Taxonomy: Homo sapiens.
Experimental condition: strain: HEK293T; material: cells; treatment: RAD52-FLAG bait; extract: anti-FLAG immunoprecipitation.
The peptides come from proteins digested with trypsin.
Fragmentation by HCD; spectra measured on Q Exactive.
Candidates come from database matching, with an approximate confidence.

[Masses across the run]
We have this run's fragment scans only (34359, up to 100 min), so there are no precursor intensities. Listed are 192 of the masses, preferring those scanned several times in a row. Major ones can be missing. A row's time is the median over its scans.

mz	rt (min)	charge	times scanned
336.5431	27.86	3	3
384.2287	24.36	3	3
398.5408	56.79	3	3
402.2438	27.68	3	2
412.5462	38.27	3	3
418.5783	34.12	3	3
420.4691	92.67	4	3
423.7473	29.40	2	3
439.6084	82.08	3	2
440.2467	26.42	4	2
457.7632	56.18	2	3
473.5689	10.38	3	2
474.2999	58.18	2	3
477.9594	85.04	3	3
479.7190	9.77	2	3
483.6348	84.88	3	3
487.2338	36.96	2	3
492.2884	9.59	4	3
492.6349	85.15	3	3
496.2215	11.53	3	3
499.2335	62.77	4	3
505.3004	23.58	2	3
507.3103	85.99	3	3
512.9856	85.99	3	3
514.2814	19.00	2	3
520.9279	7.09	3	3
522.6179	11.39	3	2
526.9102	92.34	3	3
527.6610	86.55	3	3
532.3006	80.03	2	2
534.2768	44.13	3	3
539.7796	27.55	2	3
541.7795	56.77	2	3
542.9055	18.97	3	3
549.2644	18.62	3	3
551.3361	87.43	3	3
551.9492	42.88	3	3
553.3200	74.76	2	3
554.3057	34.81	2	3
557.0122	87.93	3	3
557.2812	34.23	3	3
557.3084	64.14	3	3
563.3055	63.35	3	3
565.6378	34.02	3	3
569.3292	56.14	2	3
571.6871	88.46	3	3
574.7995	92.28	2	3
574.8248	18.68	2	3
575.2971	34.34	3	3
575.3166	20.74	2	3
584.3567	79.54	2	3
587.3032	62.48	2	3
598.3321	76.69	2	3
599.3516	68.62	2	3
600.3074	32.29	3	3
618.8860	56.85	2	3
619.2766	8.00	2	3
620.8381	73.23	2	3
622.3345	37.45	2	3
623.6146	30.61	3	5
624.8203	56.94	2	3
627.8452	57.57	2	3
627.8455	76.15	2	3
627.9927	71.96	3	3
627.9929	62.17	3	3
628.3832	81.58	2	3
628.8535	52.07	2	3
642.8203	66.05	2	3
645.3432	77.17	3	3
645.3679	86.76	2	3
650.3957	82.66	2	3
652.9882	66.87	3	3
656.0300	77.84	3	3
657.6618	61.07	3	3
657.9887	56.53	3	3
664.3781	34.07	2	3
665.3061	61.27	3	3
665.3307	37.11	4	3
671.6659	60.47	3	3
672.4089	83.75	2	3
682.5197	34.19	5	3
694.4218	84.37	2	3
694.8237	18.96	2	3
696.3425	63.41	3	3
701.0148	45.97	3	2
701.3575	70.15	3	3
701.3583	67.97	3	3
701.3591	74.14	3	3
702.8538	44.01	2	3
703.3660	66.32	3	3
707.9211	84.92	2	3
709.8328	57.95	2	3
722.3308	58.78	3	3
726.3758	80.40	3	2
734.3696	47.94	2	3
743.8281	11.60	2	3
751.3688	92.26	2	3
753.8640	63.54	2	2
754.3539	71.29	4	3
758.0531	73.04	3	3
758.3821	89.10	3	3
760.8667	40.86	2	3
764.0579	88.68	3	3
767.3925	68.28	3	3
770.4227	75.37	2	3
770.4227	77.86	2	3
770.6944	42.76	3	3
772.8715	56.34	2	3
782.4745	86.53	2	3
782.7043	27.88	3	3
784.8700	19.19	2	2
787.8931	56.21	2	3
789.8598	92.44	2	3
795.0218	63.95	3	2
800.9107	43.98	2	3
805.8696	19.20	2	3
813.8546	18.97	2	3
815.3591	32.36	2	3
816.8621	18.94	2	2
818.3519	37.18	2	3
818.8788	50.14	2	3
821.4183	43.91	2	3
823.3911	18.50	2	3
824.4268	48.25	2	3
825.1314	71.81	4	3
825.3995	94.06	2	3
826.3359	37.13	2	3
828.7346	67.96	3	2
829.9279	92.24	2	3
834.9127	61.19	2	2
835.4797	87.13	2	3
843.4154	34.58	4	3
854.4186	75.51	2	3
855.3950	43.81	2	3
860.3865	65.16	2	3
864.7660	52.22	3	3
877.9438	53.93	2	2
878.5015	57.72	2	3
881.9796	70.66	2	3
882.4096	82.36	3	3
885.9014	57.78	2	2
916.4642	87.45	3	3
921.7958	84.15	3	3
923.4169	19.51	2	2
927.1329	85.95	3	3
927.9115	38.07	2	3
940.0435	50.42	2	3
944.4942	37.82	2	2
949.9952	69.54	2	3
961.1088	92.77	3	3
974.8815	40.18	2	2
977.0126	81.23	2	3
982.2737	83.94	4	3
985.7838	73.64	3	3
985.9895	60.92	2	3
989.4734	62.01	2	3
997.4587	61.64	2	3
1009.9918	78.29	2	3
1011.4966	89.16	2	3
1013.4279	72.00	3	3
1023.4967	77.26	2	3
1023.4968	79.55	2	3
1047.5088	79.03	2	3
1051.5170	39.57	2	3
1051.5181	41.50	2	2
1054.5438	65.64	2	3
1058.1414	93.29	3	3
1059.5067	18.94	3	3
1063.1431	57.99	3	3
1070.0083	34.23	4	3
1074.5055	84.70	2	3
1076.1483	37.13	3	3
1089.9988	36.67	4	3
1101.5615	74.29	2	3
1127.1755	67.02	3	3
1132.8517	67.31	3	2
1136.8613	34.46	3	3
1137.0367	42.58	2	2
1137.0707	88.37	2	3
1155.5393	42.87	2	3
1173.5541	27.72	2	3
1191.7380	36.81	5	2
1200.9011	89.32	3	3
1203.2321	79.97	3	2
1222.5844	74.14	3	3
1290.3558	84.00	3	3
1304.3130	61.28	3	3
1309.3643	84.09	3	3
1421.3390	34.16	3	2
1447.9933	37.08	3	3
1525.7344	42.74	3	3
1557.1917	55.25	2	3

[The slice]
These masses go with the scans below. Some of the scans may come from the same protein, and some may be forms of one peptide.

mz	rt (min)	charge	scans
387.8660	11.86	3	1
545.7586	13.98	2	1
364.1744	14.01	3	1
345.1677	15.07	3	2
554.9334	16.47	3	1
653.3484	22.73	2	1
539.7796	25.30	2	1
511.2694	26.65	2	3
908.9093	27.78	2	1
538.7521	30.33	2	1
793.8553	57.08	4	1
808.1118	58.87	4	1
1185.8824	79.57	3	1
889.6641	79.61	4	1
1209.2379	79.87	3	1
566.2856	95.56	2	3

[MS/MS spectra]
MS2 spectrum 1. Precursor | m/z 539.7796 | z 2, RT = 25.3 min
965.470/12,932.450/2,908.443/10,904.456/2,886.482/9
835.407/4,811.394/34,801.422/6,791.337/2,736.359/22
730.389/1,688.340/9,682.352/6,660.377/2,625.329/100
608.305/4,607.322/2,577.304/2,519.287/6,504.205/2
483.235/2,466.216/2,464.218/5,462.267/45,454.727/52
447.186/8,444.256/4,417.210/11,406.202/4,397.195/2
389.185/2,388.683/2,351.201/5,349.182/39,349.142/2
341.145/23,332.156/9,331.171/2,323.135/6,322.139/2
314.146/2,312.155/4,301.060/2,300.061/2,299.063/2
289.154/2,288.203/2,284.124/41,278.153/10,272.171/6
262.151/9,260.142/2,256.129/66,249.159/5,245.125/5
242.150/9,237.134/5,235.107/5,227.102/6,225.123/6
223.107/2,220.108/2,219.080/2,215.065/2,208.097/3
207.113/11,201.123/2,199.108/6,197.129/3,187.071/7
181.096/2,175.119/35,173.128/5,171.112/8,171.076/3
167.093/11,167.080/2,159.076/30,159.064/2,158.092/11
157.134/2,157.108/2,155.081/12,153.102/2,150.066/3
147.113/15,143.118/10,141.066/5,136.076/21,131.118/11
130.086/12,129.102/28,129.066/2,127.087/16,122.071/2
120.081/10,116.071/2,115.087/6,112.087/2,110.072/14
Sequence: LGPE[Carbamidomethyl]YISSR - 75%
Protein: DNA repair protein RAD52 homolog (RAD52, P43351), if the peptide is right
Fragment matches: 175.12 -> y1, 262.15 -> y2, 349.18 -> y3, 462.27 -> y4, 625.33 -> y5, 811.39 -> y6, 406.20 -> y6++, 908.44 -> y7, 454.73 -> y7++, 965.47 -> y8, 483.24 -> y8++, 171.11 -> b2, 157.11 -> y1-H2O, 158.09 -> y1-NH3, 245.13 -> y2-NH3, 331.17 -> y3-H2O, 332.16 -> y3-NH3, 444.26 -> y4-H2O, 607.32 -> y5-H2O, 608.31 -> y5-NH3, 397.20 -> y6-H2O++, 153.10 -> b2-H2O, 143.12 -> a2, 127.09 -> internal-GP-CO, 155.08 -> internal-GP, 173.13 -> internal-IS-CO, 201.12 -> internal-IS, 256.13 -> internal-PE[Carbamidomethyl]-CO, 284.12 -> internal-PE[Carbamidomethyl], 323.14 -> internal-GPE[Carbamidomethyl]-H2O, 341.15 -> internal-GPE[Carbamidomethyl], 447.19 -> internal-PE[Carbamidomethyl]Y, 504.21 -> internal-GPE[Carbamidomethyl]Y, 112.09 -> immonium R-NH3, 136.08 -> immonium Y

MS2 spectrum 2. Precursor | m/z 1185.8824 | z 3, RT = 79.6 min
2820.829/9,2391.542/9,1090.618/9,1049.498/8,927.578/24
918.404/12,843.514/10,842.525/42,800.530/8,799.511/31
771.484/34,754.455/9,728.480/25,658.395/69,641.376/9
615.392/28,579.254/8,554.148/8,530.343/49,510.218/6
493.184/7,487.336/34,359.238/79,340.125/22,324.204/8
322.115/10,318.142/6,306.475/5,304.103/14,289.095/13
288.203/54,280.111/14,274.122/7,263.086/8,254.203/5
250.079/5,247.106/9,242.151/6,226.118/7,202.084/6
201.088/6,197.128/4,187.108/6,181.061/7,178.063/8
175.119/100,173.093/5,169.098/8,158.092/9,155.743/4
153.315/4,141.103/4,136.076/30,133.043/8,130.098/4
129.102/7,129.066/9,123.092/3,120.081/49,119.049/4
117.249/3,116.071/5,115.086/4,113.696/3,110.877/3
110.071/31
Sequence: no reliable match

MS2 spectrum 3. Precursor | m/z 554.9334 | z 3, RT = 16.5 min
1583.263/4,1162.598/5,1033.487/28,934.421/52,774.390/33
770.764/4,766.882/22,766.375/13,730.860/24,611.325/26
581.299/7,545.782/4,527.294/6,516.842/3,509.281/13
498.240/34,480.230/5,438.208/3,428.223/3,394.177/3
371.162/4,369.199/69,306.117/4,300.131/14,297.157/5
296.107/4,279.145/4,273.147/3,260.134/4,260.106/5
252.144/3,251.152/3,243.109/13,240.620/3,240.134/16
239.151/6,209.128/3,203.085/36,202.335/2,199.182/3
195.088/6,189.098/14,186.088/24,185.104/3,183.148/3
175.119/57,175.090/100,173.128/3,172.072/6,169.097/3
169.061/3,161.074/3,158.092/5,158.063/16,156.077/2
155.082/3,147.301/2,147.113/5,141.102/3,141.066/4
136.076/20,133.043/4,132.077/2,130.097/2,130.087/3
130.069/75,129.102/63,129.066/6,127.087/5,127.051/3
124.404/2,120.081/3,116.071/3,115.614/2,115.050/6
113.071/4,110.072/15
Sequence: MAGGGQKVC[Carbamidomethyl]YIEGHR - 99%
Protein: DNA repair protein RAD52 homolog (RAD52, P43351)
Fragment matches: 175.12 -> y1, 369.20 -> y3, 185.10 -> y3++, 498.24 -> y4, 611.33 -> y5, 774.39 -> y6, 934.42 -> y7, 1033.49 -> y8, 581.30 -> y9++, 730.86 -> y13++, 766.38 -> y14++, 203.09 -> b2, 260.11 -> b3, 158.09 -> y1-NH3, 480.23 -> y4-H2O, 240.62 -> y4-H2O++, 175.09 -> a2, 115.05 -> internal-GG, 129.07 -> internal-AG, 172.07 -> internal-GGG, 186.09 -> internal-GQ, 195.09 -> internal-GH, 243.11 -> internal-GGQ, 300.13 -> internal-GGGQ, 110.07 -> immonium H, 133.04 -> immonium C(cam), 136.08 -> immonium Y, 766.88 -> y14++ isotope

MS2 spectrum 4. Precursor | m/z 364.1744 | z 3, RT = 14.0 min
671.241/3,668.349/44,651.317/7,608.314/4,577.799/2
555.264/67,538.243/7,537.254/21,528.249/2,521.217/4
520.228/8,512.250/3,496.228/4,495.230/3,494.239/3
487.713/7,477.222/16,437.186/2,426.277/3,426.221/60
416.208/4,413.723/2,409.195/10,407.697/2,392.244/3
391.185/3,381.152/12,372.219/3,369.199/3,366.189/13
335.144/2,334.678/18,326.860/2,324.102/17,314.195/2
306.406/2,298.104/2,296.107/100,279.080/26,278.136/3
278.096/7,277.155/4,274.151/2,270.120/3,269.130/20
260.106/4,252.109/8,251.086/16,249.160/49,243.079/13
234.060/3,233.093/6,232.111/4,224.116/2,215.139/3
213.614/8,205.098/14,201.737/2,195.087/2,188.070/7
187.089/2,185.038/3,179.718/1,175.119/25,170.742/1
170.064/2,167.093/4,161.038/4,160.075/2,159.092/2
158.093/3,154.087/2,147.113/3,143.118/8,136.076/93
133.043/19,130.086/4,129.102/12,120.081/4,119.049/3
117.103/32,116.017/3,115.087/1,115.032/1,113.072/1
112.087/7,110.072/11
Sequence: VC[Carbamidomethyl]YIEGH[Carbamidomethyl]R - 90%
Protein: DNA repair protein RAD52 homolog (RAD52, P43351)
Fragment matches: 175.12 -> y1, 369.20 -> y2, 426.22 -> y3, 213.61 -> y3++, 555.26 -> y4, 278.14 -> y4++, 668.35 -> y5, 334.68 -> y5++, 416.21 -> y6++, 496.23 -> y7++, 260.11 -> b2, 158.09 -> y1-NH3, 409.20 -> y3-NH3, 205.10 -> y3-NH3++, 537.25 -> y4-H2O, 538.24 -> y4-NH3, 269.13 -> y4-H2O++, 651.32 -> y5-NH3, 407.70 -> y6-NH3++, 487.71 -> y7-NH3++, 232.11 -> a2, 224.12 -> internal-GH[Carbamidomethyl]-CO, 249.16 -> internal-YI-CO, 252.11 -> internal-GH[Carbamidomethyl], 277.16 -> internal-YI, 296.11 -> internal-C[Carbamidomethyl]Y-CO, 324.10 -> internal-C[Carbamidomethyl]Y, 381.15 -> internal-EGH[Carbamidomethyl], 437.19 -> internal-C[Carbamidomethyl]YI, 494.24 -> internal-IEGH[Carbamidomethyl], 110.07 -> immonium H, 112.09 -> immonium R-NH3, 133.04 -> immonium C(cam), 136.08 -> immonium Y

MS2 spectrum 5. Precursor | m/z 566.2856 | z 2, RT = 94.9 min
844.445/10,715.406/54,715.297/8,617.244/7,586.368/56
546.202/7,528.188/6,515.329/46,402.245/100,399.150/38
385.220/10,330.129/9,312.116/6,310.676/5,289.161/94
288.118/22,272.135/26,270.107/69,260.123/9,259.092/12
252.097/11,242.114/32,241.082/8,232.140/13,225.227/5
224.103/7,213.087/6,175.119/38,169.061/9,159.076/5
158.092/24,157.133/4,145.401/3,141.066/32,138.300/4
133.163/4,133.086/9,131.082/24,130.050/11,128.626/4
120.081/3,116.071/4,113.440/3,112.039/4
Sequence: [Acetyl]-SGTEEAILGGR - 99%
Protein: DNA repair protein RAD52 homolog (RAD52, P43351)
Fragment matches: 175.12 -> y1, 232.14 -> y2, 289.16 -> y3, 402.25 -> y4, 515.33 -> y5, 586.37 -> y6, 715.41 -> y7, 844.45 -> y8, 130.05 -> b1, 288.12 -> b3, 546.20 -> b5, 617.24 -> b6, 158.09 -> y1-NH3, 272.14 -> y3-NH3, 385.22 -> y4-NH3, 169.06 -> b2-H2O, 270.11 -> b3-H2O, 399.15 -> b4-H2O, 528.19 -> b5-H2O, 159.08 -> a2, 260.12 -> a3, 241.08 -> internal-EE-H2O, 259.09 -> internal-EE, 312.12 -> internal-EEA-H2O, 330.13 -> internal-EEA

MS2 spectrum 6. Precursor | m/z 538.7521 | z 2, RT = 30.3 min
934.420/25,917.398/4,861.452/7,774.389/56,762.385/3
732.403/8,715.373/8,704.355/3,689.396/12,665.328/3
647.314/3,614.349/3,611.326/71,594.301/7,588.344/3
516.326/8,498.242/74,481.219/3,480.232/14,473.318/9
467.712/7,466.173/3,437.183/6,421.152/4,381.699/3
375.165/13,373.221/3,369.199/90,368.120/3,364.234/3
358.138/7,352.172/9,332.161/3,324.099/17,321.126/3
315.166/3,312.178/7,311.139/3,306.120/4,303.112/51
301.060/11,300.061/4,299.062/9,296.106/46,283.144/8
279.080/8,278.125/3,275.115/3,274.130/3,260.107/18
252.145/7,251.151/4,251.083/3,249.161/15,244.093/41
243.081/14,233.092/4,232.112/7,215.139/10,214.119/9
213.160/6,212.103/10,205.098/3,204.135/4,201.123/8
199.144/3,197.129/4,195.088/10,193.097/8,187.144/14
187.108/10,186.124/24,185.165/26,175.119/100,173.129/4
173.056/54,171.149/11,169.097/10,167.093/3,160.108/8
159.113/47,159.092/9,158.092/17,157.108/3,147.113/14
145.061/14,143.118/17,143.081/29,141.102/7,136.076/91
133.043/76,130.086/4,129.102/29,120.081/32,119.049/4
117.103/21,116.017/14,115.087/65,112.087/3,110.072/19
Compared with scan 3, the neutral mass is about 586.29 Da lighter. The peaks in common include scan 3's y1, y3, y4, y5, y6 and y7.
Sequence: [Carbamyl]-VC[Carbamidomethyl]YIEGHR - 90%
Protein: DNA repair protein RAD52 homolog (RAD52, P43351)
Fragment matches: 175.12 -> y1, 312.18 -> y2, 369.20 -> y3, 498.24 -> y4, 611.33 -> y5, 774.39 -> y6, 934.42 -> y7, 467.71 -> y7++, 143.08 -> b1, 303.11 -> b2, 466.17 -> b3, 157.11 -> y1-H2O, 158.09 -> y1-NH3, 352.17 -> y3-NH3, 480.23 -> y4-H2O, 481.22 -> y4-NH3, 594.30 -> y5-NH3, 917.40 -> y7-NH3, 115.09 -> a1, 275.12 -> a2, 167.09 -> internal-GH-CO, 195.09 -> internal-GH, 296.11 -> internal-C[Carbamidomethyl]Y-CO, 324.10 -> internal-C[Carbamidomethyl]Y, 437.18 -> internal-C[Carbamidomethyl]YI, 110.07 -> immonium H, 112.09 -> immonium R-NH3, 133.04 -> immonium C(cam), 136.08 -> immonium Y

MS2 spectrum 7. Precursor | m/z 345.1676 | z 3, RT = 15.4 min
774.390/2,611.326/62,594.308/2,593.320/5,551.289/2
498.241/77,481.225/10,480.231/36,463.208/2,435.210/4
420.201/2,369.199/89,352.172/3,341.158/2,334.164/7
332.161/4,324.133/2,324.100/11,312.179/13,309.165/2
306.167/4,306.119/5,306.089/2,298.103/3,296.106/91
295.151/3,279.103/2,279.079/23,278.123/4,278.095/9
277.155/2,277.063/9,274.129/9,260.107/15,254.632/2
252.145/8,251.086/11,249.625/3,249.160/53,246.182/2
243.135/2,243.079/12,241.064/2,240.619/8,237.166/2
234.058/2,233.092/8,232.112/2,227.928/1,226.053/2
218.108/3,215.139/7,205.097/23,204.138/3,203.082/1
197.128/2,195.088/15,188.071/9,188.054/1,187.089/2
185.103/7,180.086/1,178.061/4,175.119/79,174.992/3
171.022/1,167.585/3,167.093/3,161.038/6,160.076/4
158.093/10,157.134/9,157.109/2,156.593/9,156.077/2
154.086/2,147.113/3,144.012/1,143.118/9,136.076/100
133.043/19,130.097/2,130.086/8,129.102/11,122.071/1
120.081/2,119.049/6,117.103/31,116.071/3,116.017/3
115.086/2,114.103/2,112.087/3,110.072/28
Against scan 4, the neutral mass is about 57.02 Da lighter. The peaks in common include scan 4's b2 and y1. Moved by the same mass, divided by the ion's charge: that scan's y2 to 312.18, y3 to 369.20, y3++ to 185.10, y4 to 498.24, y4++ to 249.63.
Sequence: VC[Carbamidomethyl]YIEGHR - 99%
Protein: DNA repair protein RAD52 homolog (RAD52, P43351)
Fragment matches: 175.12 -> y1, 312.18 -> y2, 156.59 -> y2++, 369.20 -> y3, 185.10 -> y3++, 498.24 -> y4, 249.63 -> y4++, 611.33 -> y5, 306.17 -> y5++, 774.39 -> y6, 260.11 -> b2, 157.11 -> y1-H2O, 158.09 -> y1-NH3, 295.15 -> y2-NH3, 352.17 -> y3-NH3, 480.23 -> y4-H2O, 240.62 -> y4-H2O++, 593.32 -> y5-H2O, 232.11 -> a2, 167.09 -> internal-GH-CO, 195.09 -> internal-GH, 215.14 -> internal-IE-CO, 243.14 -> internal-IE, 249.16 -> internal-YI-CO, 277.16 -> internal-YI, 296.11 -> internal-C[Carbamidomethyl]Y-CO, 306.12 -> internal-EGH-H2O, 324.10 -> internal-C[Carbamidomethyl]Y, 324.13 -> internal-EGH, 110.07 -> immonium H, 112.09 -> immonium R-NH3, 133.04 -> immonium C(cam), 136.08 -> immonium Y

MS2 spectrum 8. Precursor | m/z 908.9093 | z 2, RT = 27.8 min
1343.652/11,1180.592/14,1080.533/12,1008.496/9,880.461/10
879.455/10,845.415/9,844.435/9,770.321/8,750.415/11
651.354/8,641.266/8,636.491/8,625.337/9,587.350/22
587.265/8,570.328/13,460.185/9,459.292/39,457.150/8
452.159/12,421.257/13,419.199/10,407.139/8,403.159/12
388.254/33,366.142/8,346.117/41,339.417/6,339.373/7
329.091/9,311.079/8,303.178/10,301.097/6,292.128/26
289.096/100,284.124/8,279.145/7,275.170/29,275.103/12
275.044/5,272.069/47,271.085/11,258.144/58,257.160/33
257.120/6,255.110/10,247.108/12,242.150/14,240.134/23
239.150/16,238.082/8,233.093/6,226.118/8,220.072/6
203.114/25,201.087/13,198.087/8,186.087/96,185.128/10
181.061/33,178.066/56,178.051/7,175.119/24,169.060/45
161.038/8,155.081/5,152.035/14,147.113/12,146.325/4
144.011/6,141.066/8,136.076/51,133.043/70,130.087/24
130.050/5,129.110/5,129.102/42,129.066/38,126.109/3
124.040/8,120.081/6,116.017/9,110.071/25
Sequence: GQC[Carbamidomethyl]QYTAEEYQAIQK - 99%
Protein: DNA repair protein RAD52 homolog (RAD52, P43351)
Fragment matches: 147.11 -> y1, 275.17 -> y2, 388.25 -> y3, 459.29 -> y4, 587.35 -> y5, 750.42 -> y6, 879.46 -> y7, 1008.50 -> y8, 1180.59 -> y10, 1343.65 -> y11, 186.09 -> b2, 346.12 -> b3, 129.10 -> y1-H2O, 130.09 -> y1-NH3, 257.16 -> y2-H2O, 258.14 -> y2-NH3, 570.33 -> y5-NH3, 169.06 -> b2-NH3, 329.09 -> b3-NH3, 457.15 -> b4-NH3, 452.16 -> internal-C[Carbamidomethyl]QY, 133.04 -> immonium C(cam), 136.08 -> immonium Y, 880.46 -> y7 isotope

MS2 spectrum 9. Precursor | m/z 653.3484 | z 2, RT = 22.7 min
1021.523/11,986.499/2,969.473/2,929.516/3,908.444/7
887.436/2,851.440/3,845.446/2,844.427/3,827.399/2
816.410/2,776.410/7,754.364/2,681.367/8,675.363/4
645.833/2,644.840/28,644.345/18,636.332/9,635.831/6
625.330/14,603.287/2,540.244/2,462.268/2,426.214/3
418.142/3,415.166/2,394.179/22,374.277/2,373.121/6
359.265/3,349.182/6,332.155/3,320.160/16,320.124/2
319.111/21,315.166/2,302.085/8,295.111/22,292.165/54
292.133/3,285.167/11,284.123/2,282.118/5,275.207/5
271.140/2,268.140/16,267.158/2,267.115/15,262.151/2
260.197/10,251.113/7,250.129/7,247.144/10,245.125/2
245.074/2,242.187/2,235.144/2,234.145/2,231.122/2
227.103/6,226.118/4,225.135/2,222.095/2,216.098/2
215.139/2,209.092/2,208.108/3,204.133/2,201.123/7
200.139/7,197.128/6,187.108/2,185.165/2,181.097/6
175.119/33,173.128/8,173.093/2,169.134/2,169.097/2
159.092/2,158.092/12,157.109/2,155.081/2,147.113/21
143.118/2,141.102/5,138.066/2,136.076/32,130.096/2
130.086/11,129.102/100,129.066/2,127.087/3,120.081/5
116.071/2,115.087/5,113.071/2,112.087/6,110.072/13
Sequence: QRLGPEYISSR - 99%
Protein: DNA repair protein RAD52 homolog (RAD52, P43351)
Fragment matches: 175.12 -> y1, 262.15 -> y2, 349.18 -> y3, 462.27 -> y4, 625.33 -> y5, 754.36 -> y6, 851.44 -> y7, 426.21 -> y7++, 908.44 -> y8, 1021.52 -> y9, 285.17 -> b2, 681.37 -> b6, 844.43 -> b7, 157.11 -> y1-H2O, 158.09 -> y1-NH3, 245.13 -> y2-NH3, 332.16 -> y3-NH3, 267.16 -> b2-H2O, 268.14 -> b2-NH3, 827.40 -> b7-NH3, 644.35 -> prec-H2O++, 644.84 -> prec-NH3++, 284.12 -> internal-GPE, 112.09 -> immonium R-NH3, 136.08 -> immonium Y

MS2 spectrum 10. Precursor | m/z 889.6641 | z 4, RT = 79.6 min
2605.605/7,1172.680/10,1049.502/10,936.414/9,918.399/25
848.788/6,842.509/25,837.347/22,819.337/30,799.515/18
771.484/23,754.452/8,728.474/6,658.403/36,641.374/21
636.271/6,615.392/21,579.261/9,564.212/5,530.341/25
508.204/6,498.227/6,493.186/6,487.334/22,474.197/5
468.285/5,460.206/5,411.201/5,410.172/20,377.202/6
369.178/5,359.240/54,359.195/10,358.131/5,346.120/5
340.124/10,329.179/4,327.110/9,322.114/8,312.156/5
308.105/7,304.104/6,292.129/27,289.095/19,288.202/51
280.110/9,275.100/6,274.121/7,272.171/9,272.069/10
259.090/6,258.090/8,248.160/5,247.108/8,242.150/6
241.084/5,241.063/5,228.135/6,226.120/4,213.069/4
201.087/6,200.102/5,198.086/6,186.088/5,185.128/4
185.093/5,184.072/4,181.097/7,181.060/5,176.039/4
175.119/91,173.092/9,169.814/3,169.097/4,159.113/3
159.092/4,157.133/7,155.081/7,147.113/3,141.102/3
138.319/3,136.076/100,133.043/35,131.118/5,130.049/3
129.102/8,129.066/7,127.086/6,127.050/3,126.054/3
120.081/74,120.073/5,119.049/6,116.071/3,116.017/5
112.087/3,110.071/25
Sequence: DSHPAAGGGSVLC[Carbamidomethyl]FGQC[Carbamidomethyl]QYTAEEYQAIQK[Carbamyl]ALR - 40%
Protein: DNA repair protein RAD52 homolog (RAD52, P43351), if the peptide is right
Fragment matches: 175.12 -> y1, 288.20 -> y2, 359.24 -> y3, 530.34 -> y4, 658.40 -> y5, 771.48 -> y6, 340.12 -> b3, 636.27 -> b7, 837.35 -> b10, 936.41 -> b11, 1049.50 -> b12, 641.37 -> y5-NH3, 754.45 -> y6-NH3, 322.11 -> b3-H2O, 819.34 -> b10-H2O, 410.17 -> b10-H2O++, 918.40 -> b11-H2O, 129.07 -> internal-AG, 141.10 -> internal-PA-CO, 155.08 -> internal-TA-H2O, 157.13 -> internal-AI-CO, 169.10 -> internal-PA, 173.09 -> internal-TA, 185.13 -> internal-AI, 186.09 -> internal-GQ, 200.10 -> internal-QA, 201.09 -> internal-AE, 241.08 -> internal-EE-H2O, 242.15 -> internal-IQ, 259.09 -> internal-EE, 274.12 -> internal-LC[Carbamidomethyl], 280.11 -> internal-C[Carbamidomethyl]F-CO, 289.10 -> internal-QC[Carbamidomethyl], 292.13 -> internal-QY, 308.11 -> internal-C[Carbamidomethyl]F, 346.12 -> internal-GQC[Carbamidomethyl], 411.20 -> internal-PAAGGG, 493.19 -> internal-C[Carbamidomethyl]FGQ, 110.07 -> immonium H, 112.09 -> immonium R-NH3, 120.08 -> immonium F, 133.04 -> immonium C(cam), 136.08 -> immonium Y

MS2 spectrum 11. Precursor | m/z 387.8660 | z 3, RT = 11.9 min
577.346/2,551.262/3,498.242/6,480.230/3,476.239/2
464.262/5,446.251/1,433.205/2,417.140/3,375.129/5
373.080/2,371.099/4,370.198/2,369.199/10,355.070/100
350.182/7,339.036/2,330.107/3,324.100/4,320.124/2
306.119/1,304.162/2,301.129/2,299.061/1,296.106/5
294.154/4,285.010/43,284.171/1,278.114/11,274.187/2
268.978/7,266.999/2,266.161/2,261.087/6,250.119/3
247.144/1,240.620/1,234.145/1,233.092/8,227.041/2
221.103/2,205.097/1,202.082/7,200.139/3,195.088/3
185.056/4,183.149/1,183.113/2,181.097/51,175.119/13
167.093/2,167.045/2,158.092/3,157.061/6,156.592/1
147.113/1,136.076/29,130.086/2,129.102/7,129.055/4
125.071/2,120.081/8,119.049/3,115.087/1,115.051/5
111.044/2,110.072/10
Relative to scan 7, the neutral mass is about 128.10 Da heavier. Recurring here: that scan's y1, y2++, y3 and y4.
Sequence: KVC[Carbamidomethyl]YIEGHR - 65%
Protein: DNA repair protein RAD52 homolog (RAD52, P43351), if the peptide is right
Fragment matches: 175.12 -> y1, 156.59 -> y2++, 369.20 -> y3, 498.24 -> y4, 551.26 -> b4, 158.09 -> y1-NH3, 480.23 -> y4-H2O, 240.62 -> y4-H2O++, 110.07 -> immonium H, 136.08 -> immonium Y

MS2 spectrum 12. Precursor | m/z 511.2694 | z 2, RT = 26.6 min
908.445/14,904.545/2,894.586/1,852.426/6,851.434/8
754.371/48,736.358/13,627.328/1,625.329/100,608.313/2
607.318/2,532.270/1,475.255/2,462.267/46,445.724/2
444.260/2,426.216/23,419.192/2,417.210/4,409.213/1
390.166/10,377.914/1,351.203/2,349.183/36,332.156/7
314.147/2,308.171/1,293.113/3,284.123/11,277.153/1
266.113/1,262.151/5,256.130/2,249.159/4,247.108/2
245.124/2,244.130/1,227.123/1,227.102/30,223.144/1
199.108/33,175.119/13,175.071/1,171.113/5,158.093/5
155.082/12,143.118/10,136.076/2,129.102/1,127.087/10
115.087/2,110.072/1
Relative to scan 9, this peptide measures about 284.16 Da lighter. The peaks in common include scan 9's y1, y2, y3, y4, y5, y6, y7++ and y8.
Sequence: LGPEYISSR - 99%
Protein: DNA repair protein RAD52 homolog (RAD52, P43351)
Fragment matches: 175.12 -> y1, 262.15 -> y2, 349.18 -> y3, 462.27 -> y4, 625.33 -> y5, 754.37 -> y6, 426.22 -> y7++, 908.45 -> y8, 171.11 -> b2, 158.09 -> y1-NH3, 245.12 -> y2-NH3, 332.16 -> y3-NH3, 444.26 -> y4-H2O, 607.32 -> y5-H2O, 736.36 -> y6-H2O, 417.21 -> y7-H2O++, 445.72 -> y8-H2O++, 143.12 -> a2, 127.09 -> internal-GP-CO, 155.08 -> internal-GP, 175.07 -> internal-SS, 199.11 -> internal-PE-CO, 227.10 -> internal-PE, 249.16 -> internal-YI-CO, 266.11 -> internal-GPE-H2O, 277.15 -> internal-YI, 284.12 -> internal-GPE, 293.11 -> internal-EY, 390.17 -> internal-PEY, 136.08 -> immonium Y

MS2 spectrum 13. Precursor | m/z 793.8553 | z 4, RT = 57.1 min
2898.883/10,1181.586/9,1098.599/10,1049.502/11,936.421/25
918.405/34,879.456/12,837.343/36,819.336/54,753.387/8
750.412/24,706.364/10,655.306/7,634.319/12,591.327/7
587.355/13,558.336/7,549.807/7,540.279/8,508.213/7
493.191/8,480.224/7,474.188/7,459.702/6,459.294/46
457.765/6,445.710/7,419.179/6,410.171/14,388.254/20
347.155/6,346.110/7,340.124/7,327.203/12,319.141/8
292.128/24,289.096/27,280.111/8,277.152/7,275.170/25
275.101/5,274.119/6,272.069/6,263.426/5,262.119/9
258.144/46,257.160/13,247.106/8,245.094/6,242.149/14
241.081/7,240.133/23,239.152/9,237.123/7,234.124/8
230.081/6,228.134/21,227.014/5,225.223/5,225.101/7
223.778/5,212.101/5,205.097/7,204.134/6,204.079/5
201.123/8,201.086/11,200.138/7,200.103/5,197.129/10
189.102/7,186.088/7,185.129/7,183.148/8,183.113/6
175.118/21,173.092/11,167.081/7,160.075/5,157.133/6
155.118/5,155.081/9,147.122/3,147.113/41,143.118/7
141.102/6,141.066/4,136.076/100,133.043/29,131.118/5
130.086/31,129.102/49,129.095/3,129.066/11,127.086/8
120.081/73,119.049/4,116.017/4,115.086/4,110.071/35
Relative to scan 8, the neutral mass is about 1355.59 Da heavier. The peaks in common include scan 8's y1, y2, y3, y4, y5, y6 and y7.
Sequence: DSHPAAGGGSVLC[Carbamidomethyl]FGQC[Carbamidomethyl]QYTAEEYQAIQK - 99%
Protein: DNA repair protein RAD52 homolog (RAD52, P43351)
Fragment matches: 147.11 -> y1, 275.17 -> y2, 388.25 -> y3, 459.29 -> y4, 587.36 -> y5, 750.41 -> y6, 879.46 -> y7, 540.28 -> y9++, 340.12 -> b3, 508.21 -> b5, 347.16 -> b8++, 837.34 -> b10, 419.18 -> b10++, 936.42 -> b11, 1049.50 -> b12, 129.10 -> y1-H2O, 130.09 -> y1-NH3, 257.16 -> y2-H2O, 258.14 -> y2-NH3, 819.34 -> b10-H2O, 410.17 -> b10-H2O++, 918.41 -> b11-H2O, 459.70 -> b11-H2O++, 480.22 -> a5, 129.07 -> internal-AG, 155.08 -> internal-TA-H2O, 157.13 -> internal-AI-CO, 173.09 -> internal-TA, 185.13 -> internal-AI, 186.09 -> internal-GQ, 200.10 -> internal-QA, 201.09 -> internal-AE, 205.10 -> internal-FG, 240.13 -> internal-PAA, 242.15 -> internal-IQ, 289.10 -> internal-QC[Carbamidomethyl], 292.13 -> internal-QY, 493.19 -> internal-AEEY, 110.07 -> immonium H, 120.08 -> immonium F, 133.04 -> immonium C(cam), 136.08 -> immonium Y

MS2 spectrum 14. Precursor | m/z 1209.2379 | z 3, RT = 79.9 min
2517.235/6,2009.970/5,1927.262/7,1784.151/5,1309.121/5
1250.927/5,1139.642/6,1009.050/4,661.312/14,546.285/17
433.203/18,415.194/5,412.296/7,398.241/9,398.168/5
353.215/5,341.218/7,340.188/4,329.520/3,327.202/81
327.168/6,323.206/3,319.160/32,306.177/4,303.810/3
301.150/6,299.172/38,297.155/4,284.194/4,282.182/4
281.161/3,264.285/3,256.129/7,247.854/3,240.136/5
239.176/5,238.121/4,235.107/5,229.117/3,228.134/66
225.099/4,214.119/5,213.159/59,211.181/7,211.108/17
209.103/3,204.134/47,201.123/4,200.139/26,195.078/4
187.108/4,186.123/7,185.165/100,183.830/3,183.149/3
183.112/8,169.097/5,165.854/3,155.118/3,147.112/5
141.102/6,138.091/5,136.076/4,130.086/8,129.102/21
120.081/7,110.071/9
Sequence: VINLANEM[Oxidation]FGYNGWAHSITQQNVDFVDLNN[Deamidated]GK - 85%
Protein: DNA repair protein RAD52 homolog (RAD52, P43351)
Fragment matches: 147.11 -> y1, 204.13 -> y2, 319.16 -> y3, 433.20 -> y4, 546.29 -> y5, 661.31 -> y6, 213.16 -> b2, 327.20 -> b3, 129.10 -> y1-H2O, 130.09 -> y1-NH3, 186.12 -> y2-H2O, 187.11 -> y2-NH3, 301.15 -> y3-H2O, 415.19 -> y4-H2O, 185.17 -> a2, 183.11 -> internal-SI-H2O, 200.14 -> internal-IN-CO, 201.12 -> internal-SI, 209.10 -> internal-AH, 214.12 -> internal-NV, 225.10 -> internal-HS, 228.13 -> internal-IN, 229.12 -> internal-DL, 299.17 -> internal-NLA, 341.22 -> internal-INL, 110.07 -> immonium H, 120.08 -> immonium F, 136.08 -> immonium Y

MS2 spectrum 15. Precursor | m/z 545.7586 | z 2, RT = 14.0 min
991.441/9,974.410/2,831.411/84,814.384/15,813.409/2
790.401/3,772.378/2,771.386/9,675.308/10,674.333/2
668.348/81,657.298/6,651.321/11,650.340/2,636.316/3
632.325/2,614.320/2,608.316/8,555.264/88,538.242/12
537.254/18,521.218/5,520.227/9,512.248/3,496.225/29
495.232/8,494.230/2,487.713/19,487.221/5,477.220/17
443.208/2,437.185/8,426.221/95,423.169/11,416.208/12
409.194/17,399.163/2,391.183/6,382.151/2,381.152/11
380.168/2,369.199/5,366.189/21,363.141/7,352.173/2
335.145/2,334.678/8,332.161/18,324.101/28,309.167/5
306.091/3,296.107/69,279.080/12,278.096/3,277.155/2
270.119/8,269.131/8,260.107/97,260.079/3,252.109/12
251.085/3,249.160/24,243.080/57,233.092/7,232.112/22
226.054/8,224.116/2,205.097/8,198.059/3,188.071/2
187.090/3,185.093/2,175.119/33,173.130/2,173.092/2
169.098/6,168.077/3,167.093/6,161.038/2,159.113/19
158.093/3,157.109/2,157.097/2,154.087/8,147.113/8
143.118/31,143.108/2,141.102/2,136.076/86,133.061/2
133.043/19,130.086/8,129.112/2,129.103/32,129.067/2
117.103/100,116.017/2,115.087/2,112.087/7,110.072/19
The same neutral mass as scan 4, at another charge and at about the same time. Recurring here: scan 4's y1, y2, y3, y4, y5, y5++, y6++ and y7++.
Sequence: VC[Carbamidomethyl]YIEGH[Carbamidomethyl]R - 75%
Protein: DNA repair protein RAD52 homolog (RAD52, P43351), if the peptide is right
Fragment matches: 175.12 -> y1, 369.20 -> y2, 426.22 -> y3, 555.26 -> y4, 668.35 -> y5, 334.68 -> y5++, 831.41 -> y6, 416.21 -> y6++, 991.44 -> y7, 496.23 -> y7++, 260.11 -> b2, 423.17 -> b3, 157.11 -> y1-H2O, 158.09 -> y1-NH3, 352.17 -> y2-NH3, 409.19 -> y3-NH3, 537.25 -> y4-H2O, 538.24 -> y4-NH3, 269.13 -> y4-H2O++, 650.34 -> y5-H2O, 651.32 -> y5-NH3, 814.38 -> y6-NH3, 974.41 -> y7-NH3, 487.22 -> y7-H2O++, 487.71 -> y7-NH3++, 232.11 -> a2, 224.12 -> internal-GH[Carbamidomethyl]-CO, 249.16 -> internal-YI-CO, 252.11 -> internal-GH[Carbamidomethyl], 277.16 -> internal-YI, 296.11 -> internal-C[Carbamidomethyl]Y-CO, 324.10 -> internal-C[Carbamidomethyl]Y, 363.14 -> internal-EGH[Carbamidomethyl]-H2O, 381.15 -> internal-EGH[Carbamidomethyl], 437.19 -> internal-C[Carbamidomethyl]YI, 110.07 -> immonium H, 112.09 -> immonium R-NH3, 133.04 -> immonium C(cam), 136.08 -> immonium Y

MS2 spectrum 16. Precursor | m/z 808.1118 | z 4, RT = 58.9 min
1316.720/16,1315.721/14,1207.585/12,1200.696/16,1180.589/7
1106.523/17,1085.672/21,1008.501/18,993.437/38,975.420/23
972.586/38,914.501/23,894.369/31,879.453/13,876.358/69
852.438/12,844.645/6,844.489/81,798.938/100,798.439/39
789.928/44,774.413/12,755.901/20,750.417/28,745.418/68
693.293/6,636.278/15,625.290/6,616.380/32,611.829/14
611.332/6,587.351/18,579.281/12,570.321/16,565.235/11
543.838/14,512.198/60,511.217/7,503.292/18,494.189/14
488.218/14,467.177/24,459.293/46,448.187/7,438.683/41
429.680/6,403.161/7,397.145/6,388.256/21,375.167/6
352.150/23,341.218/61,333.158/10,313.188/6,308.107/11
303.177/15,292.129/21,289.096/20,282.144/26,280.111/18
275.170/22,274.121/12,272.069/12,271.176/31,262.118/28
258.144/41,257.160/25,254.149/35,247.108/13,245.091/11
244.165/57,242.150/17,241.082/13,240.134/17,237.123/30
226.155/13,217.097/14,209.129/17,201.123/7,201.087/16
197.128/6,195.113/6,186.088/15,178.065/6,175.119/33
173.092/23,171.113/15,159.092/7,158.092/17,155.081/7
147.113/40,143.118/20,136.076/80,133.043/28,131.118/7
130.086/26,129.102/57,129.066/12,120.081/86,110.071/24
Sequence: [Carbamidomethyl]-DSHPAAGGGSVLC[Carbamidomethyl]FGQC[Carbamidomethyl]QYTAEEYQAIQK - 35%; alternatively DSH[Carbamidomethyl]PAAGGGSVLC[Carbamidomethyl]FGQC[Carbamidomethyl]QYTAEEYQAIQK - 30%; alternatively D[Carbamidomethyl]SHPAAGGGSVLC[Carbamidomethyl]FGQC[Carbamidomethyl]QYTAEEYQAIQK - 5%
Protein: DNA repair protein RAD52 homolog (RAD52, P43351), if the peptide is right
Fragment matches, taking the likeliest candidate: 147.11 -> y1, 275.17 -> y2, 388.26 -> y3, 459.29 -> y4, 587.35 -> y5, 750.42 -> y6, 879.45 -> y7, 1008.50 -> y8, 1180.59 -> y10, 397.15 -> b3, 565.24 -> b5, 636.28 -> b6, 693.29 -> b7, 894.37 -> b10, 993.44 -> b11, 1106.52 -> b12, 129.10 -> y1-H2O, 130.09 -> y1-NH3, 257.16 -> y2-H2O, 258.14 -> y2-NH3, 570.32 -> y5-NH3, 274.12 -> b5-H2O++, 876.36 -> b10-H2O, 438.68 -> b10-H2O++, 975.42 -> b11-H2O, 488.22 -> b11-H2O++, 186.09 -> internal-AGG, 240.13 -> internal-PAA, 313.19 -> internal-QAI, 333.16 -> internal-FGQ, 110.07 -> immonium H, 120.08 -> immonium F, 133.04 -> immonium C(cam), 136.08 -> immonium Y

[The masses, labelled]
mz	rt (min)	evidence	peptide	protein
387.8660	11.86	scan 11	KVC[Carbamidomethyl]YIEGHR (uncertain)	RAD52, if the peptide is right
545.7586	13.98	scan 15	VC[Carbamidomethyl]YIEGH[Carbamidomethyl]R (uncertain)	RAD52, if the peptide is right
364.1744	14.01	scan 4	VC[Carbamidomethyl]YIEGH[Carbamidomethyl]R	RAD52
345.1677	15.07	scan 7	VC[Carbamidomethyl]YIEGHR	RAD52
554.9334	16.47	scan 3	MAGGGQKVC[Carbamidomethyl]YIEGHR	RAD52
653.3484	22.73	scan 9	QRLGPEYISSR	RAD52
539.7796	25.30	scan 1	LGPE[Carbamidomethyl]YISSR (uncertain)	RAD52, if the peptide is right
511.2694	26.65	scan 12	LGPEYISSR	RAD52
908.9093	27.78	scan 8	GQC[Carbamidomethyl]QYTAEEYQAIQK	RAD52
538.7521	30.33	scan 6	[Carbamyl]-VC[Carbamidomethyl]YIEGHR	RAD52
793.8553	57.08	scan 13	DSHPAAGGGSVLC[Carbamidomethyl]FGQC[Carbamidomethyl]QYTAEEYQAIQK	RAD52
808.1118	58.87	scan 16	[Carbamidomethyl]-DSHPAAGGGSVLC[Carbamidomethyl]FGQC[Carbamidomethyl]QYTAEEYQAIQK (only a guess)	RAD52, if the peptide is right
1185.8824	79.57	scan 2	unassigned	-
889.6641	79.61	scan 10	DSHPAAGGGSVLC[Carbamidomethyl]FGQC[Carbamidomethyl]QYTAEEYQAIQK[Carbamyl]ALR (only a guess)	RAD52, if the peptide is right
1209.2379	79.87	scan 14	VINLANEM[Oxidation]FGYNGWAHSITQQNVDFVDLNN[Deamidated]GK	RAD52
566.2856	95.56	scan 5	[Acetyl]-SGTEEAILGGR	RAD52

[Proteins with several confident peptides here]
- Scans 3, 4, 5, 6, 7, 8, 9, 12, 13 and 14: 8 peptides of DNA repair protein RAD52 homolog (RAD52, P43351). These scans cover residues 2-41 and 45-102 of its 418 residues. Scans 1, 10, 11, 15 and 16 may belong here too.